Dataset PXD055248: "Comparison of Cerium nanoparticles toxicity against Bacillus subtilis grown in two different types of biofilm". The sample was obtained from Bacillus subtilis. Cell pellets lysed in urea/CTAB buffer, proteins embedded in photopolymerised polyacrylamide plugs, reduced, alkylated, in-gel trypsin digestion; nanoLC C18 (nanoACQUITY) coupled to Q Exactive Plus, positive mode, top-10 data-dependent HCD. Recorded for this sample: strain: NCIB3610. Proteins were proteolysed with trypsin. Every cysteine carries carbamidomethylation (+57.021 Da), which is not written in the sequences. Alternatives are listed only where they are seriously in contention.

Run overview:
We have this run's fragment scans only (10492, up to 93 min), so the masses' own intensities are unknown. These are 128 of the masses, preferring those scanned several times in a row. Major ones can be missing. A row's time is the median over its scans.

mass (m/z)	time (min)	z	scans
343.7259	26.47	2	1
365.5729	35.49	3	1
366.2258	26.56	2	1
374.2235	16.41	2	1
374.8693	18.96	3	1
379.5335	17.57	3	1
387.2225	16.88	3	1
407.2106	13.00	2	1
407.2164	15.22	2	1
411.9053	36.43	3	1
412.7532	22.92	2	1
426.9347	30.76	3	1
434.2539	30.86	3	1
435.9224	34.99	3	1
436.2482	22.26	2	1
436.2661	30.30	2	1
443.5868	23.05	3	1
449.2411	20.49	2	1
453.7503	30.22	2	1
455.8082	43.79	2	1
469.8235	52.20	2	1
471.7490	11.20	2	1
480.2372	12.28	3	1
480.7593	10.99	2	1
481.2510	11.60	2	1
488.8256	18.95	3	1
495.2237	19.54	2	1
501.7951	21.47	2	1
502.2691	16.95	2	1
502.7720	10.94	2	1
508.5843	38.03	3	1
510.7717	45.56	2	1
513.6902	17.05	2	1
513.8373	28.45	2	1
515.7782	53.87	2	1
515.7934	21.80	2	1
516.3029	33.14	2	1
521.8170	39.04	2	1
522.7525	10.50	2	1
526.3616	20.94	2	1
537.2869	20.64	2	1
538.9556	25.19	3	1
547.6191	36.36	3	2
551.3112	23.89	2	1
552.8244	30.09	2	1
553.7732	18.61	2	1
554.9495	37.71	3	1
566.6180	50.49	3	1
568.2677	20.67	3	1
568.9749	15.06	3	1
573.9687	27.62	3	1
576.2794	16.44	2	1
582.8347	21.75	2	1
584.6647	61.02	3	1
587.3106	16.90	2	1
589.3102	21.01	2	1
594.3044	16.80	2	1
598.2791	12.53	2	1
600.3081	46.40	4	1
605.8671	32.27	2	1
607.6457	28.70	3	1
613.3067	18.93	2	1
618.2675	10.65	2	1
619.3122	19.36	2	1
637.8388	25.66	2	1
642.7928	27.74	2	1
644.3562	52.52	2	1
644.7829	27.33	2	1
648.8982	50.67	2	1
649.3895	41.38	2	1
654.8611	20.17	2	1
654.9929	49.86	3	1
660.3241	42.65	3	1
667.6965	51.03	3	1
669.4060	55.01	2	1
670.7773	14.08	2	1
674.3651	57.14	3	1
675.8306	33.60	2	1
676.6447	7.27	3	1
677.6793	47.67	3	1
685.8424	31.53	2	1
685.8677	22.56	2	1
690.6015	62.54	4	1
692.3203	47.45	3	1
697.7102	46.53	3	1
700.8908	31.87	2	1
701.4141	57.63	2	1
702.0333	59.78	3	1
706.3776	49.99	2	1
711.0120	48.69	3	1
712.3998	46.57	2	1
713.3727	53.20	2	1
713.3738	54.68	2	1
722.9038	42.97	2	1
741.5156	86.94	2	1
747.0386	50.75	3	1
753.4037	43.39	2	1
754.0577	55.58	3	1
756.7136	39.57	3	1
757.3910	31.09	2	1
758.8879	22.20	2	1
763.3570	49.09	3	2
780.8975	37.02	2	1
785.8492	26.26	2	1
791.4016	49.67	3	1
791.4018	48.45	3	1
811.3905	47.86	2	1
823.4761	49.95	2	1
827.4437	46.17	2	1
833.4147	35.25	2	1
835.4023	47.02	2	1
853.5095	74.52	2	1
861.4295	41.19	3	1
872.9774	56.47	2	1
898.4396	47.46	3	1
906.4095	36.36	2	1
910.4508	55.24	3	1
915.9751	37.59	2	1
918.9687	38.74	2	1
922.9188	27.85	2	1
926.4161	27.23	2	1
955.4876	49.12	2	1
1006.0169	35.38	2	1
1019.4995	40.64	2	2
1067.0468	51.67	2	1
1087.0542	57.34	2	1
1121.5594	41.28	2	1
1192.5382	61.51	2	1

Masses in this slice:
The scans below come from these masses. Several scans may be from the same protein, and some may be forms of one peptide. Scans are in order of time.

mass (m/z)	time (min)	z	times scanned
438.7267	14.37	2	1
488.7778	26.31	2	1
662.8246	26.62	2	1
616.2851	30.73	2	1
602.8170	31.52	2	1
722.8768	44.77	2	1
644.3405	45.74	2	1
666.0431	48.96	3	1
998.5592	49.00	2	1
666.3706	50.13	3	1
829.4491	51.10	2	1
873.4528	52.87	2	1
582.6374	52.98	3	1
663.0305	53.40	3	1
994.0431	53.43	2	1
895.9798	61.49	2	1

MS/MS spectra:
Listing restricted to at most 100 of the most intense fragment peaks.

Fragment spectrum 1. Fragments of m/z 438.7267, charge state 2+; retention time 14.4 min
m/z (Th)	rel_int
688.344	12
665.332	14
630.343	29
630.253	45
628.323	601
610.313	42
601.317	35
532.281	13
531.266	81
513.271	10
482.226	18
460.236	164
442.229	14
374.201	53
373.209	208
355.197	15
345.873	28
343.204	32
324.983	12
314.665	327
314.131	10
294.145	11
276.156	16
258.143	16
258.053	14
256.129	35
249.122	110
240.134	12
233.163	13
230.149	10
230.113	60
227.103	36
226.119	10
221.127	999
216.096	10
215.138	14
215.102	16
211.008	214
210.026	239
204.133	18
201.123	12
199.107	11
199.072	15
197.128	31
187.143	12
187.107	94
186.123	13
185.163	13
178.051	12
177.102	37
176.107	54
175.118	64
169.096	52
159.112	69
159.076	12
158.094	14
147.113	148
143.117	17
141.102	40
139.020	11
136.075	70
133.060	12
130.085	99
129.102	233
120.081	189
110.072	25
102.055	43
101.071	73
Candidates:
1. TFPASPEK 0.99
Protein: Cytochrome c oxidase subunit 3 (ctaE, P24012)
Labelled peaks: a2 (221.127) | y6 (628.323) | y6^2+ (314.665) | y1-H2O (129.102) | y3 (373.209) | Imm-F (120.081) | y4 (460.236) | y1 (147.113) | b2 (249.122) | y1-NH3 (130.085) | y5 (531.266) | int. PA (169.096) | Imm-E (102.055) | y6-H2O (610.313) | int. PA-CO (141.102) | int. PE (227.103) | int. PAS (256.129) | int. PASPE (482.226) | y2 (276.156) | y2-H2O (258.143) | y3-H2O (355.197) | y4-H2O (442.229) | int. AS (159.076) | int. PE-CO (199.107) | int. SPE (314.131) | y5-H2O (513.271)

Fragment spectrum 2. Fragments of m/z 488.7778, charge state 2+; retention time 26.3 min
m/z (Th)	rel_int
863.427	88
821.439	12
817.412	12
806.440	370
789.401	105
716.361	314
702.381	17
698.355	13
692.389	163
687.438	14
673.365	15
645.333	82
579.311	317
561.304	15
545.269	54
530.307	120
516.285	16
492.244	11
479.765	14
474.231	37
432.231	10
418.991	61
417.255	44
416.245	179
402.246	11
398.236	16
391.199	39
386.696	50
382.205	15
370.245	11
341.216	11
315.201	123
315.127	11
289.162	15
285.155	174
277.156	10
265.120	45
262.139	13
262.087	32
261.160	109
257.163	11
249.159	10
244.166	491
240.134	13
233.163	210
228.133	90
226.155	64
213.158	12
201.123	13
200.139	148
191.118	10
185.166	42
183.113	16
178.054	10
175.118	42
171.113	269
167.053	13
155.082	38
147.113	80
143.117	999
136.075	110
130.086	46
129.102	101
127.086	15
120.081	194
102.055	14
Candidates:
1. GLNLYTAPK 0.99
Protein: Cytochrome c oxidase subunit 3 (ctaE, P24012)
Labelled peaks: a2 (143.117) | y2 (244.166) | y7 (806.440) | y5 (579.311) | b7-NH3 (716.361) | b2 (171.113) | y4 (416.245) | b3 (285.155) | y6 (692.389) | int. LN-CO (200.139) | y3 (315.201) | Imm-Y (136.075) | y7-NH3 (789.401) | y1-H2O (129.102) | int. LN (228.133) | b6-NH3 (645.333) | y1 (147.113) | y2-H2O (226.155) | y1-NH3 (130.086) | int. YT (265.120) | int. NLY (391.199) | b4 (398.236) | b5 (561.304) | precursor-H2O^2+ (479.765) | a3 (257.163) | int. NLYT (492.244) | int. LNL (341.216) | a4 (370.245) | int. LY (277.156) | int. LY-CO (249.159)

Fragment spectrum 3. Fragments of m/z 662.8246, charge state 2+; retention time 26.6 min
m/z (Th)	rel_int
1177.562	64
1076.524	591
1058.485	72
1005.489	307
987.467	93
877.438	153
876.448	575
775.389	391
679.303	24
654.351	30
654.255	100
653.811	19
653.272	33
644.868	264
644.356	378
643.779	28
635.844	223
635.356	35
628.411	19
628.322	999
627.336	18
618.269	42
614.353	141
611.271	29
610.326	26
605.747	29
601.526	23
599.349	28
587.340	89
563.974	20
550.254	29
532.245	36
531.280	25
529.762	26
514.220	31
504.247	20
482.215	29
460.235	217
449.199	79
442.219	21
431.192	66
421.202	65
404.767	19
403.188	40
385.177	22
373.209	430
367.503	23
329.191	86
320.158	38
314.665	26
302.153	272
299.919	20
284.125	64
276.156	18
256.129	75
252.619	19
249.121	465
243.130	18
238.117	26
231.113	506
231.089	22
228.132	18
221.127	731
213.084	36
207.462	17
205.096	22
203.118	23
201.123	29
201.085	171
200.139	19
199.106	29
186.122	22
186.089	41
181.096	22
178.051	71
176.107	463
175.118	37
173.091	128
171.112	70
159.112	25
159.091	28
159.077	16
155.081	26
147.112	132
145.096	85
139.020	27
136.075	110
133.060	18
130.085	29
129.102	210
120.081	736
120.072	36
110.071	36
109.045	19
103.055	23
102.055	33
Against scan 1, this peptide measures about 448.20 Da heavier. The peaks in common include that scan's y1, y2, y3, y4, y5, y6 and y6^2+.
Candidates:
1. FTAETFPASPEK 0.99
Protein: Cytochrome c oxidase subunit 3 (ctaE, P24012)
Labelled peaks: y6 (628.322) | Imm-F (120.081) | a2 (221.127) | y10 (1076.524) | y8 (876.448) | b2-H2O (231.113) | b2 (249.121) | y3 (373.209) | y7 (775.389) | y9 (1005.489) | b3-H2O (302.153) | y4 (460.235) | y1-H2O (129.102) | int. AE (201.085) | y1 (147.112) | int. TA (173.091) | y9-H2O (987.467) | int. TA-CO (145.096) | b4 (449.199) | int. PAS (256.129) | b4-H2O (431.192) | a4 (421.202) | y11 (1177.562) | b3 (320.158) | b5-H2O (532.245) | Imm-E (102.055) | b5 (550.254) | y1-NH3 (130.085) | y10-H2O^2+ (529.762) | int. PAS-H2O (238.117) | y6^2+ (314.665) | y6-H2O (610.326) | int. TA-H2O (155.081) | y5 (531.280) | b6-H2O (679.303) | y4-H2O (442.219) | precursor-H2O^2+ (653.811) | y2 (276.156)

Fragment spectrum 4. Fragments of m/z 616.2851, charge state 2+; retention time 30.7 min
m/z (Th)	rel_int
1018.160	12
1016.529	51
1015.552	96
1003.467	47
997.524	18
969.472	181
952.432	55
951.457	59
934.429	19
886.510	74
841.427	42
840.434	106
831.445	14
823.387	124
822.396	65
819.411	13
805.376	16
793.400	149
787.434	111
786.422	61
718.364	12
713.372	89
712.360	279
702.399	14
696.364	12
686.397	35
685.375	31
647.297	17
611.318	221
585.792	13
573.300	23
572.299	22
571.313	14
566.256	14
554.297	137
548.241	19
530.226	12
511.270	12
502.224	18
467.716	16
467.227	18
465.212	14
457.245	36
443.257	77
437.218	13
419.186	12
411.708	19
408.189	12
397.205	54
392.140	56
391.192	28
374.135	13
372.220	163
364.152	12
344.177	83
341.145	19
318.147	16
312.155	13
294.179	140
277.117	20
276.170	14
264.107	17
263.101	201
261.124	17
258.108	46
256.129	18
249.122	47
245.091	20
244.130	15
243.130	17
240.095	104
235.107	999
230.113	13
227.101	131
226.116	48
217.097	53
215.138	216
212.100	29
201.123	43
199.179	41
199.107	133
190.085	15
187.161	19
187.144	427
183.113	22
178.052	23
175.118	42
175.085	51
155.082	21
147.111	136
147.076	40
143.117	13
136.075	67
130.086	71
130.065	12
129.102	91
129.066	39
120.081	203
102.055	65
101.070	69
Candidates:
1. DFEQTGPYFK 0.99
Protein: Laccase (cotA, P07788)
Labelled peaks: a2 (235.107) | y6 (712.360) | y5 (611.318) | Imm-F (120.081) | b2 (263.101) | y8 (969.472) | y2 (294.179) | y4 (554.297) | y1 (147.111) | y7-NH3 (823.387) | y7 (840.434) | int. EQ-H2O (240.095) | y1-H2O (129.102) | y1-NH3 (130.086) | Imm-Q (101.070) | Imm-Y (136.075) | Imm-E (102.055) | y8-H2O (951.457) | b3 (392.140) | y8-NH3 (952.432) | int. FE-CO (249.122) | int. EQ (258.108) | y3 (457.245) | int. GP (155.082) | b2-H2O (245.091) | int. FE (277.117) | y7-H2O^2+ (411.708) | int. TGP (256.129) | int. PY (261.124) | y2-H2O (276.170) | int. GPYF (465.212) | b3-H2O (374.135) | int. QT (230.113) | int. PYF (408.189) | a3 (364.152)

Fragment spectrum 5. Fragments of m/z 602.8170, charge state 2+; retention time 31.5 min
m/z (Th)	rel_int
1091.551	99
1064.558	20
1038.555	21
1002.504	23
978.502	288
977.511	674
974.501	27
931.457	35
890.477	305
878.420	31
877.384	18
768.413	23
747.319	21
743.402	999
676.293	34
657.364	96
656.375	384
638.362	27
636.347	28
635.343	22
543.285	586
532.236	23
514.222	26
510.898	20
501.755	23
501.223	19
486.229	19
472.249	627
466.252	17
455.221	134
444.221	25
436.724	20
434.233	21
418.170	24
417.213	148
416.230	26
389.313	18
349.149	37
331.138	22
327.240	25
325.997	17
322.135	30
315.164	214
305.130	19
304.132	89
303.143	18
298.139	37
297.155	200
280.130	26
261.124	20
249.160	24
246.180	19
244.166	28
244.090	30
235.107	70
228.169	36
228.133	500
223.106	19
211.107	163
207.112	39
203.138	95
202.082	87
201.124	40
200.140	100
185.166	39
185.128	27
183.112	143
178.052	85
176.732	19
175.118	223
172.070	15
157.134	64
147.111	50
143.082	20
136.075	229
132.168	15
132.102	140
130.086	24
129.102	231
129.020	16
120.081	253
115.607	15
Candidates:
1. LNSFSLAPAER 0.80
2. LNSFSIAPAER 0.15
The sequence fits with Ile and with Leu.
Protein: Laccase (cotA, P07788)
Labelled peaks, taking the likeliest candidate: y7 (743.402) | y9 (977.511) | y4 (472.249) | y5 (543.285) | b2 (228.133) | y6 (656.375) | y8 (890.477) | Imm-F (120.081) | y1 (175.118) | b3 (315.164) | b3-H2O (297.155) | b2-NH3 (211.107) | int. SL-H2O (183.112) | y4-NH3 (455.221) | a2 (200.140) | y10 (1091.551) | int. NS (202.082) | int. SF (235.107) | int. LA-CO (157.134) | int. SL (201.124) | int. SF-CO (207.112) | b3-NH3 (298.139) | int. NSF (349.149) | int. LA (185.128) | y6-H2O (638.362) | b4-H2O (444.221) | b5-NH3 (532.236) | int. NSF-H2O (331.138)

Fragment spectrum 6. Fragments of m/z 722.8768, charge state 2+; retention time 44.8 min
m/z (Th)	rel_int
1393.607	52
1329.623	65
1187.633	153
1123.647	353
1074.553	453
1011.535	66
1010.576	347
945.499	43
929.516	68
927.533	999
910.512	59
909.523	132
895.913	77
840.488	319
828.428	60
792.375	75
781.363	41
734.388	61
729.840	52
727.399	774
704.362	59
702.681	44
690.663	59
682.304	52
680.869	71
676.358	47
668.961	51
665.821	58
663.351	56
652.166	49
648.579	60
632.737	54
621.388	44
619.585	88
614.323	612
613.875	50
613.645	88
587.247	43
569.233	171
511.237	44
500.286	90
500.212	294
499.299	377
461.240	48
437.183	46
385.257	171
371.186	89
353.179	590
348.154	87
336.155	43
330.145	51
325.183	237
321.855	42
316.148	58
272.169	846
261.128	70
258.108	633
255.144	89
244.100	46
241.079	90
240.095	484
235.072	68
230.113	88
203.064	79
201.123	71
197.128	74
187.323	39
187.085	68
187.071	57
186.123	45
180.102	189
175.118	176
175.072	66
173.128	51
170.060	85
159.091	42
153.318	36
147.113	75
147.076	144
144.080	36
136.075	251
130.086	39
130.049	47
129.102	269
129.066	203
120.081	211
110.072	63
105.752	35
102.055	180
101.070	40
Candidates:
1. EQIM(ox)SLIDNIPR 0.99
Protein: Putative transport protein YubA (yubA, O32086)
Labelled peaks: y8 (927.533) | y2 (272.169) | y6 (727.399) | b2 (258.108) | y5 (614.323) | b3-H2O (353.179) | b2-H2O (240.095) | y9 (1074.553) | y4 (499.299) | y10-CH4SO (1123.647) | y7 (840.488) | b4-H2O (500.212) | int. NIP (325.183) | a1 (102.055) | y1 (175.118) | y3 (385.257) | y10 (1187.633) | y8-H2O (909.523) | b2-NH3 (241.079) | y2-NH3 (255.144) | b3 (371.186) | a2 (230.113) | int. IM(ox)S (348.154) | int. SL (201.123) | int. IM(ox) (261.128) | int. M(ox)S (235.072) | y8-NH3 (910.512) | int. SL-CO (173.128) | int. IM(ox)S-H2O (330.145) | int. IM(ox)SL (461.240) | b5-H2O (587.247) | Imm-Q (101.070)

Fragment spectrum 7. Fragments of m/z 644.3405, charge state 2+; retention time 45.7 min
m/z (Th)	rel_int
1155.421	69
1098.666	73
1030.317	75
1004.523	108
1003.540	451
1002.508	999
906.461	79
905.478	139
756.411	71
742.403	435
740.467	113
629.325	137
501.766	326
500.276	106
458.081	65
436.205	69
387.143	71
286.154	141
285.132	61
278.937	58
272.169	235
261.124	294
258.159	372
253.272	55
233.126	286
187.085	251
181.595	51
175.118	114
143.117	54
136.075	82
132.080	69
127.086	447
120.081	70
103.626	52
Candidates:
1. VWPYLEVEPR 0.99
Protein: Laccase (cotA, P07788)
Labelled peaks: y8 (1002.508) | y6 (742.403) | a2 (258.159) | y8^2+ (501.766) | int. PY (261.124) | int. PY-CO (233.126) | y2 (272.169) | b2 (286.154) | y7 (905.478) | y5 (629.325) | y1 (175.118) | y4 (500.276) | Imm-Y (136.075)

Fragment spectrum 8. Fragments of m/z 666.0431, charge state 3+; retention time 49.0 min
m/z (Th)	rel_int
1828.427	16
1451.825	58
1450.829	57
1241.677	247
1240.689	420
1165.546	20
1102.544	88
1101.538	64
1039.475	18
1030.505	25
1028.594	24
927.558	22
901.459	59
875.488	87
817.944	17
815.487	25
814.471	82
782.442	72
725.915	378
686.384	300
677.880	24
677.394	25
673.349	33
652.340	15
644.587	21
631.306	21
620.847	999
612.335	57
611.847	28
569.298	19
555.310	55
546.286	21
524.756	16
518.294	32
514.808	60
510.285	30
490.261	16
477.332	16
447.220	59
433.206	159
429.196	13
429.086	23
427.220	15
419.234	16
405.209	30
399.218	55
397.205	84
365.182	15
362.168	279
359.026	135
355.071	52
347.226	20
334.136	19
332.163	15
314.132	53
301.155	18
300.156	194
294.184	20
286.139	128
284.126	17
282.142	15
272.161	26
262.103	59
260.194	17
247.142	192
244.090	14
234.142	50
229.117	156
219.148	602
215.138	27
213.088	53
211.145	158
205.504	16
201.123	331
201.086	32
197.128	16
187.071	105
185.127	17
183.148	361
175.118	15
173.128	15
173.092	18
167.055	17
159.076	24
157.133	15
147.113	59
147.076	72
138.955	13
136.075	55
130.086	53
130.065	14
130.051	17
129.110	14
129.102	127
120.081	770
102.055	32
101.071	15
Candidates:
1. FVDALPIPDTLKPVQQSK 0.99
Protein: Laccase (cotA, P07788)
Labelled peaks: y11^2+ (620.847) | Imm-F (120.081) | a2 (219.148) | y11 (1240.689) | y13^2+ (725.915) | int. LP-CO (183.148) | y6 (686.384) | b3 (362.168) | int. DAL (300.156) | b2 (247.142) | b4 (433.206) | int. LP (211.145) | int. VDA (286.139) | y1-H2O (129.102) | int. DA (187.071) | y16^2+ (875.488) | int. DALP (397.205) | y7 (814.471) | y9^2+ (514.808) | y1 (147.113) | y13 isotope (1451.825) | y11-NH3^2+ (612.335) | y13 (1450.829) | int. PDTLK (555.310) | y1-NH3 (130.086) | int. PDT (314.132) | int. PD (213.088) | y2 (234.142) | a5 (518.294) | a4 (405.209) | y11-H2O^2+ (611.847) | int. TL (215.138) | y12^2+ (677.394) | int. DA-CO (159.076) | y9 (1028.594) | y8 (927.558) | b5 (546.286) | y3-NH3^2+ (173.092) | int. AL (185.127) | int. PV (197.128) | y4 (490.261) | int. AL-CO (157.133) | Imm-Q (101.071) | int. IPDT (427.220)

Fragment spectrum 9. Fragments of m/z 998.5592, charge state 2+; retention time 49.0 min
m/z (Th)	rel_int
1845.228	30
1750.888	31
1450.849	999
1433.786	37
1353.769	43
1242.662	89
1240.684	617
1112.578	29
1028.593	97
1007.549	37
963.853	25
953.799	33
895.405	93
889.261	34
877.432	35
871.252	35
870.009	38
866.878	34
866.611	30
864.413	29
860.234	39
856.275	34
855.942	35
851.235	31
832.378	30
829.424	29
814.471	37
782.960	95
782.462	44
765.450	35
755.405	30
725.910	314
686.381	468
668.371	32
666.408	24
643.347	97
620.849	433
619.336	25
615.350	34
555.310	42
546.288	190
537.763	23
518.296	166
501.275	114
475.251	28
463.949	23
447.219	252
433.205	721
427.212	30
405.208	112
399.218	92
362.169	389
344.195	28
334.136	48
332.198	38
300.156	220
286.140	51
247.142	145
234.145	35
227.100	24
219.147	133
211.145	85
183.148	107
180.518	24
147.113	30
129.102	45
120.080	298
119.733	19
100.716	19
Same neutral mass as scan 8, at another charge and at about the same time. Recurring here: that scan's y2, y6, y7, y9, y11, y11^2+, y13 and y13^2+.
Candidates:
1. FVDALPIPDTLKPVQQSK 0.99
Protein: Laccase (cotA, P07788)
Labelled peaks: y13 (1450.849) | b4 (433.205) | y11 (1240.684) | y6 (686.381) | y11^2+ (620.849) | b3 (362.169) | y13^2+ (725.910) | Imm-F (120.080) | int. DAL (300.156) | b5 (546.288) | a5 (518.296) | b2 (247.142) | a2 (219.147) | a4 (405.208) | int. LP-CO (183.148) | b6 (643.347) | y9 (1028.593) | int. LP (211.145) | int. VDA (286.140) | y1-H2O (129.102) | y14^2+ (782.462) | y12 (1353.769) | int. PDTLK (555.310) | y7 (814.471) | y13-NH3 (1433.786) | y2 (234.145) | a6 (615.350) | y6-H2O (668.371) | y1 (147.113) | y3-H2O (344.195)

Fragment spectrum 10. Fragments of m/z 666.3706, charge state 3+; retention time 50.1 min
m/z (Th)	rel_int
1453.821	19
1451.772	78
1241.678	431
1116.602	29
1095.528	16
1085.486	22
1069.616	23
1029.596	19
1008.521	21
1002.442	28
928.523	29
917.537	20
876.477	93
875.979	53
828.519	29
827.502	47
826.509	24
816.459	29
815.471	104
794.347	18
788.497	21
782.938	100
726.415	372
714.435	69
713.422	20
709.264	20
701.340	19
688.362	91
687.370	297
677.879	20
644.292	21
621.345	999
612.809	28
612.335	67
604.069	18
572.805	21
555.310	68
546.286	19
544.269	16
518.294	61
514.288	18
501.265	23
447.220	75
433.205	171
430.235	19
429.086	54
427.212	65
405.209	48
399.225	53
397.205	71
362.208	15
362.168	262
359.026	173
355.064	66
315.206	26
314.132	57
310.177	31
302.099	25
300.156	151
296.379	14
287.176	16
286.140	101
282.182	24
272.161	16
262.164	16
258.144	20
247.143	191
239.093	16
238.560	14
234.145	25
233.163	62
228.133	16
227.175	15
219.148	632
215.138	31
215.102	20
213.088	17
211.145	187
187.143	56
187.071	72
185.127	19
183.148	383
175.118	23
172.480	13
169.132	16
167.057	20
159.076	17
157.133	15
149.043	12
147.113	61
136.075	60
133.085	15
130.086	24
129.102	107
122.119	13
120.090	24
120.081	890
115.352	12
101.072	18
Against scan 8, the neutral mass is about 0.98 Da heavier. Recurring here: that scan's b2, b3, b4, b5, y1 and y2. Shifted by that mass, divided by the ion's charge: scan 8's y6 to 687.370, y7 to 815.471, y9 to 1029.596, y11 to 1241.678, y11^2+ to 621.345.
Candidates:
1. FVDALPIPDTLKPVQ(deam)QSK 0.80
2. FVDALPIPDTLKPVQQ(deam)SK 0.15
Positional isomers that this scan does not fully resolve.
Protein: Laccase (cotA, P07788)
Labelled peaks, taking the likeliest candidate: y11^2+ (621.345) | Imm-F (120.081) | a2 (219.148) | y11 (1241.678) | int. LP-CO (183.148) | y13^2+ (726.415) | y6 (687.370) | b3 (362.168) | b2 (247.143) | int. LP (211.145) | b4 (433.205) | int. DAL (300.156) | y1-H2O (129.102) | y7 (815.471) | int. VDA (286.140) | y14^2+ (782.938) | y16^2+ isotope (876.477) | int. DA (187.071) | int. DALP (397.205) | int. PDTLK (555.310) | y11-H2O^2+ (612.335) | y1 (147.113) | a5 (518.294) | int. TL-CO (187.143) | y16^2+ (875.979) | y7-H2O^2+ (399.225) | int. TL (215.138) | y2 (234.145) | y1-NH3 (130.086) | int. ALP (282.182) | y10^2+ (572.805) | y12^2+ (677.879) | int. VD (215.102) | int. AL (185.127) | b5 (546.286) | y9 (1029.596) | Imm-Q (101.072) | int. PD (213.088) | int. DA-CO (159.076) | y3 (362.208) | int. AL-CO (157.133)

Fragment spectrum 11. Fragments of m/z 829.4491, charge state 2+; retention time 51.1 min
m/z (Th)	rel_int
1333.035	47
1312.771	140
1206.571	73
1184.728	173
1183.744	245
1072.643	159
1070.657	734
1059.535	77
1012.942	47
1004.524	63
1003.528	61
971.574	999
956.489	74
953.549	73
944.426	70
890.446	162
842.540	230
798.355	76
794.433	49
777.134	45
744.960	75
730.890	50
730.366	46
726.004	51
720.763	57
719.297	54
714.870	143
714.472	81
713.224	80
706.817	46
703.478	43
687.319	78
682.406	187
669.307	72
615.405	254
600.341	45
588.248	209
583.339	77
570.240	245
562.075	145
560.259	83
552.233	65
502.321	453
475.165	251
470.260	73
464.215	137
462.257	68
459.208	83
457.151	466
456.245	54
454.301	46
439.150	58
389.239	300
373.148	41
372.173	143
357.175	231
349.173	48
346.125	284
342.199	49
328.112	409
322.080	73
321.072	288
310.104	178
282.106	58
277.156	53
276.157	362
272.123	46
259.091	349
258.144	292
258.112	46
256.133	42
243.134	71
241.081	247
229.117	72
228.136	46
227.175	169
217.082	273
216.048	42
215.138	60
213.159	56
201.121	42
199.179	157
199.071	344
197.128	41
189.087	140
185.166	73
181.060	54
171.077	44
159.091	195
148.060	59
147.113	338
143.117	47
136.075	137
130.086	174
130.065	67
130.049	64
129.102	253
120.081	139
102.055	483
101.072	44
Candidates:
1. ESEELVEQVILIEK 0.99
Protein: Septation ring formation regulator EzrA (ezrA, O34894)
Labelled peaks: y8 (971.574) | y9 (1070.657) | a1 (102.055) | b4-H2O (457.151) | y4 (502.321) | b3-H2O (328.112) | y2 (276.157) | int. EE (259.091) | b2-H2O (199.071) | y1 (147.113) | y3 (389.239) | y2-H2O (258.144) | b3 (346.125) | b2 (217.082) | y5 (615.405) | y1-H2O (129.102) | b4 (475.165) | int. EE-H2O (241.081) | y10 (1183.744) | b5-H2O (570.240) | int. VEQ (357.175) | y7 (842.540) | b5 (588.248) | y1-NH3 (130.086) | int. IL (227.175) | int. IL-CO (199.179) | a2 (189.087) | y11 (1312.771) | a5 (560.259) | int. SEEL (459.208) | y6 (714.472) | b6 (687.319) | b7-H2O (798.355) | int. LV-CO (185.166) | int. LVEQ (470.260) | y8-H2O (953.549) | int. VE (229.117) | b6-H2O (669.307) | int. EL (243.134) | b8 (944.426) | int. EL-CO (215.138) | int. LV (213.159) | int. VEQV (456.245) | int. ELV (342.199) | int. QV (228.136) | int. QVIL (454.301) | Imm-Q (101.072)

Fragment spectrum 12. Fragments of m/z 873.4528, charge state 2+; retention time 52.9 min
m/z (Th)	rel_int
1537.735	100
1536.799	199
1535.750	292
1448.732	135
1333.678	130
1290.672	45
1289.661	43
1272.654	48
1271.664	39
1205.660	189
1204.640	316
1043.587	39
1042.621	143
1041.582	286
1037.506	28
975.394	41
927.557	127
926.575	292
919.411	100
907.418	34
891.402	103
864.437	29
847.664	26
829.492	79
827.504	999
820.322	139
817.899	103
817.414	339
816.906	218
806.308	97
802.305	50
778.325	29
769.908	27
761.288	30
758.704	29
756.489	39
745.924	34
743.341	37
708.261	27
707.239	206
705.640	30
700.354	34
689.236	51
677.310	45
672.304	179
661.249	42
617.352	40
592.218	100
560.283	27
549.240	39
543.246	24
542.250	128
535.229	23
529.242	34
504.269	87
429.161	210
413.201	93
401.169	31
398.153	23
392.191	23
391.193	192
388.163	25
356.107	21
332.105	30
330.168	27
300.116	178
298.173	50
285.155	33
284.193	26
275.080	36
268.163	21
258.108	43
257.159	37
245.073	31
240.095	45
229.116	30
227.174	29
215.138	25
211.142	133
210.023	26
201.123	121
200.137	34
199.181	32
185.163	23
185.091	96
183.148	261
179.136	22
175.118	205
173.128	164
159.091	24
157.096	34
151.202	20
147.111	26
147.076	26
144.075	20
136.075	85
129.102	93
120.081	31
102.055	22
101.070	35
Candidates:
1. LPSDEYDVPLLITDR 0.99
Protein: Laccase (cotA, P07788)
Labelled peaks: y7 (827.504) | y14^2+ isotope (817.414) | y10 (1204.640) | y13 (1535.750) | y8 (926.575) | y9 (1041.582) | a2 (183.148) | y14^2+ (816.906) | int. PSDE (429.161) | y1 (175.118) | y3 (391.193) | int. PSD (300.116) | b7 (820.322) | y12 (1448.732) | b2 (211.142) | y11 (1333.678) | b5 (542.250) | a8 (891.402) | b8 (919.411) | int. PSDEY (592.218) | int. PS (185.091) | b4 (413.201) | y4 (504.269) | Imm-Y (136.075) | b7-H2O (802.305) | b3 (298.173) | y5 (617.352) | int. PS-CO (157.096) | int. LL-CO (199.181) | int. SDE (332.105) | int. LL (227.174) | precursor-H2O^2+ (864.437) | int. IT (215.138) | Imm-E (102.055)

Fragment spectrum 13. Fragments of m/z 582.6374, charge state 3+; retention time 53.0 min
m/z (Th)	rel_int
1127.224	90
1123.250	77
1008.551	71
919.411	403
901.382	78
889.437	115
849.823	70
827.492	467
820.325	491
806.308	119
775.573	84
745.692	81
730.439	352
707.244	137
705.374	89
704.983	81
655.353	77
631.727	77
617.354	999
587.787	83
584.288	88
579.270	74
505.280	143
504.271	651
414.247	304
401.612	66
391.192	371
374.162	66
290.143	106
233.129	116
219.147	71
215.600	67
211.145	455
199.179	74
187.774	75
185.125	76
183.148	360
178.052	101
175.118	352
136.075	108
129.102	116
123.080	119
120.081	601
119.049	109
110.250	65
The same neutral mass as scan 12, in a different charge state and at about the same time. The peaks in common include scan 12's b2, b7, b8, y1, y3, y4, y5 and y7.
Candidates:
1. LPSDEYDVPLLITDR 0.99
Protein: Laccase (cotA, P07788)
Labelled peaks: y5 (617.354) | y4 (504.271) | b7 (820.325) | y7 (827.492) | b2 (211.145) | b8 (919.411) | y3 (391.192) | a2 (183.148) | y6 (730.439) | y1 (175.118) | y7^2+ (414.247) | int. PSDEYD (707.244) | Imm-Y (136.075) | y2 (290.143) | b8-H2O (901.382) | y3-NH3 (374.162)

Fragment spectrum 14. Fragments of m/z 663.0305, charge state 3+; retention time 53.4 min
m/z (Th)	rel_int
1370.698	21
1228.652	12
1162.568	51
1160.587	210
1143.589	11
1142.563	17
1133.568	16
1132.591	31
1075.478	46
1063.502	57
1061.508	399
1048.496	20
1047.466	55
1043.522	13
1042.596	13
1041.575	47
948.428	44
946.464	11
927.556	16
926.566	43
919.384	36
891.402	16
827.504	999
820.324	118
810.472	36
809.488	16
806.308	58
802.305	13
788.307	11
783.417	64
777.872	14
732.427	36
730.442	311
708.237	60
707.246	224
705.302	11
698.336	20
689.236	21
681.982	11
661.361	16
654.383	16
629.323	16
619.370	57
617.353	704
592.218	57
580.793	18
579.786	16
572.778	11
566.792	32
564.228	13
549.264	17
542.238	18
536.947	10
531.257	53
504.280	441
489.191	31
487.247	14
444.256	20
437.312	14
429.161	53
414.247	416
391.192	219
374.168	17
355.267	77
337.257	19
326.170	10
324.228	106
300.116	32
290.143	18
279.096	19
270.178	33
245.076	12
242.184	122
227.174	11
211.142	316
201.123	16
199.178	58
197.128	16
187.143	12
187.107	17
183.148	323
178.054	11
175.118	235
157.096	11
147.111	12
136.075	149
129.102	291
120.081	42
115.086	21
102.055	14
Relative to scan 12, the neutral mass is about 241.18 Da heavier. Recurring here: scan 12's y1, y3, y4, y5, y7, y8 and y9. Moved by the same mass: that scan's b4 to 654.383 (b6 here), b5 to 783.417 (b7 here), b7 to 1061.508 (b9 here), b8 to 1160.587 (b10 here).
Candidates:
1. LKLPSDEYDVPLLITDR 0.99
Protein: Laccase (cotA, P07788)
Labelled peaks: y7 (827.504) | y5 (617.353) | y4 (504.280) | y7^2+ (414.247) | b9 (1061.508) | int. LP-CO (183.148) | int. LP (211.142) | y6 (730.442) | y1 (175.118) | int. PSDEYD (707.246) | y3 (391.192) | b10 (1160.587) | Imm-Y (136.075) | b2 (242.184) | int. PLL (324.228) | b3 (355.267) | b7 (783.417) | int. LL-CO (199.178) | int. PSDEY (592.218) | int. PSDE (429.161) | b9^2+ (531.257) | y9 (1041.575) | y8 (926.566) | y7-NH3 (810.472) | b5^2+ (270.178) | int. PSD (300.116) | b12 (1370.698) | b3-H2O (337.257) | int. YD (279.096) | y2 (290.143) | b10^2+ (580.793) | b10-H2O (1142.563) | y3-NH3 (374.168) | int. VP (197.128) | b11^2+ (629.323) | y7-H2O (809.488) | b6 (654.383) | int. PLLI (437.312) | y4-NH3 (487.247) | Imm-E (102.055) | b9-H2O (1043.522) | int. DE (245.076) | b8 (946.464) | int. LL (227.174)

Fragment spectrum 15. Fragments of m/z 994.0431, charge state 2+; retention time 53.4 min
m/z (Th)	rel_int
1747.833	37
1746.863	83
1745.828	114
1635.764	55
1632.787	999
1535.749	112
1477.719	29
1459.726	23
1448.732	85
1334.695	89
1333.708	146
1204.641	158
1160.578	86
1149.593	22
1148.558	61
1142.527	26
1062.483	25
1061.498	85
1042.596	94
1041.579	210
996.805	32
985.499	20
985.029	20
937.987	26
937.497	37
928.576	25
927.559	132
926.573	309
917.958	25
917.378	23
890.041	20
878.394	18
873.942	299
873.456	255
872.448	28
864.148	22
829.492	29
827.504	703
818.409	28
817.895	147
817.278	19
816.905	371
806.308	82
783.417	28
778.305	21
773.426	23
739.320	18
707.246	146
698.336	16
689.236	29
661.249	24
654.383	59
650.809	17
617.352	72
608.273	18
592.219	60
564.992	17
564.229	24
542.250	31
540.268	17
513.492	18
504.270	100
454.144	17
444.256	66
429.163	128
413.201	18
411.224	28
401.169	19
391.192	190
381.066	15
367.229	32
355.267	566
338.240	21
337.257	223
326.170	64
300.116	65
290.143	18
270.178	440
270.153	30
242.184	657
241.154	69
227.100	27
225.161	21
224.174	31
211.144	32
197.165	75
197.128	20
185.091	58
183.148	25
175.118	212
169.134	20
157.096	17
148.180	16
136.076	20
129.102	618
Same neutral mass as scan 14, in a different charge state and at about the same time. Recurring here: that scan's y1, y2, y3, y4, y5, y7, y8 and y9.
Candidates:
1. LKLPSDEYDVPLLITDR 0.99
Protein: Laccase (cotA, P07788)
Labelled peaks: y14 (1632.787) | y7 (827.504) | b2 (242.184) | b3 (355.267) | y14^2+ (816.905) | y8 (926.573) | y15^2+ (873.456) | b3-H2O (337.257) | y1 (175.118) | y9 (1041.579) | y3 (391.192) | y10 (1204.641) | y11 (1333.708) | int. PSDEYD (707.246) | y13 (1535.749) | y4 (504.270) | b10 (1160.578) | y12 (1448.732) | b9 (1061.498) | y5 (617.352) | int. PSD (300.116) | int. PSDEY (592.219) | b6 (654.383) | int. PS (185.091) | y16^2+ (937.497) | int. LP (211.144) | b2-H2O (224.174) | b7 (783.417) | int. LP-CO (183.148) | b2-NH3 (225.161) | b3-NH3 (338.240) | Imm-Y (136.076) | precursor-H2O^2+ (985.029) | int. VP-CO (169.134) | int. VP (197.128) | int. LPSD (413.201) | y2 (290.143) | int. PS-CO (157.096)

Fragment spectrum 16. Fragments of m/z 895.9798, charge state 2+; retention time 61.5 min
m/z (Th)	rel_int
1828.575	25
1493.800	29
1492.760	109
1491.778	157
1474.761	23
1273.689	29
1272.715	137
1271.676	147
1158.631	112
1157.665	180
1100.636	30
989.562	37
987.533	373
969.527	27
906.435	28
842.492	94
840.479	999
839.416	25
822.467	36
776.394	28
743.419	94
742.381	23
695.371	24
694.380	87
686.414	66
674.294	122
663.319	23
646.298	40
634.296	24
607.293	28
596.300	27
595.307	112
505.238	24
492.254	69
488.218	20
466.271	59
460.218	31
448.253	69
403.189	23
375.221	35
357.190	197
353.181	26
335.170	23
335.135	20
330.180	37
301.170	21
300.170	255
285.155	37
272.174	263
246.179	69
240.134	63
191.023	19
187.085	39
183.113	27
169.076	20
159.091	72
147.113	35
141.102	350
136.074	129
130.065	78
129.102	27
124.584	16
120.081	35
Candidates:
1. LWGYNGLFPGPTIEVK 0.99
Protein: Laccase (cotA, P07788)
Labelled peaks: y8 (840.479) | y9 (987.533) | a2 (272.174) | b2 (300.170) | b3 (357.190) | y11 (1157.665) | y14 (1491.778) | y12 (1271.676) | Imm-Y (136.074) | b6-NH3 (674.294) | int. PGPTIE (595.307) | y7 (743.419) | Imm-W (159.091) | y2 (246.179) | y6 (686.414) | int. NGL (285.155) | y8-H2O (822.467) | y1 (147.113) | y3 (375.221) | Imm-F (120.081) | y10 (1100.636) | y9-H2O (969.527) | y1-H2O (129.102) | int. PGPT (353.181) | b5 (634.296) | y14-NH3 (1474.761) | int. GYN (335.135)

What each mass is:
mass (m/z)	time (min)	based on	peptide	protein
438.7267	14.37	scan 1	TFPASPEK	ctaE
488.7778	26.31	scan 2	GLNLYTAPK	ctaE
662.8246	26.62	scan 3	FTAETFPASPEK	ctaE
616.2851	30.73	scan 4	DFEQTGPYFK	cotA
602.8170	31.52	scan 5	LNSFSLAPAER (I or L uncertain)	cotA
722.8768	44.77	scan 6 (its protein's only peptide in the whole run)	EQIM(ox)SLIDNIPR	yubA (rests on one peptide)
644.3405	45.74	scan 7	VWPYLEVEPR	cotA
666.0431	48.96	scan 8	FVDALPIPDTLKPVQQSK	cotA
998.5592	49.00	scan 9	FVDALPIPDTLKPVQQSK	cotA
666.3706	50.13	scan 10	FVDALPIPDTLKPVQ(deam)QSK (site uncertain)	cotA
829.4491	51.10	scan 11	ESEELVEQVILIEK	ezrA
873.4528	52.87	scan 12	LPSDEYDVPLLITDR	cotA
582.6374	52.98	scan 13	LPSDEYDVPLLITDR	cotA
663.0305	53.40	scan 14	LKLPSDEYDVPLLITDR	cotA
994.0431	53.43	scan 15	LKLPSDEYDVPLLITDR	cotA
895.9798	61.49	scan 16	LWGYNGLFPGPTIEVK	cotA

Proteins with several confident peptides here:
- Scans 1, 2 and 3: 3 peptides of Cytochrome c oxidase subunit 3 (ctaE, P24012). These scans cover residues 7-18 and 170-178 of its 207 residues.
- Scans 4, 5, 7, 8, 9, 10, 12, 13, 14, 15 and 16: 7 peptides of Laccase (cotA, P07788). These scans cover residues 6-23, 48-63, 126-135, 182-198, 239-248 and 289-299 of its 513 residues.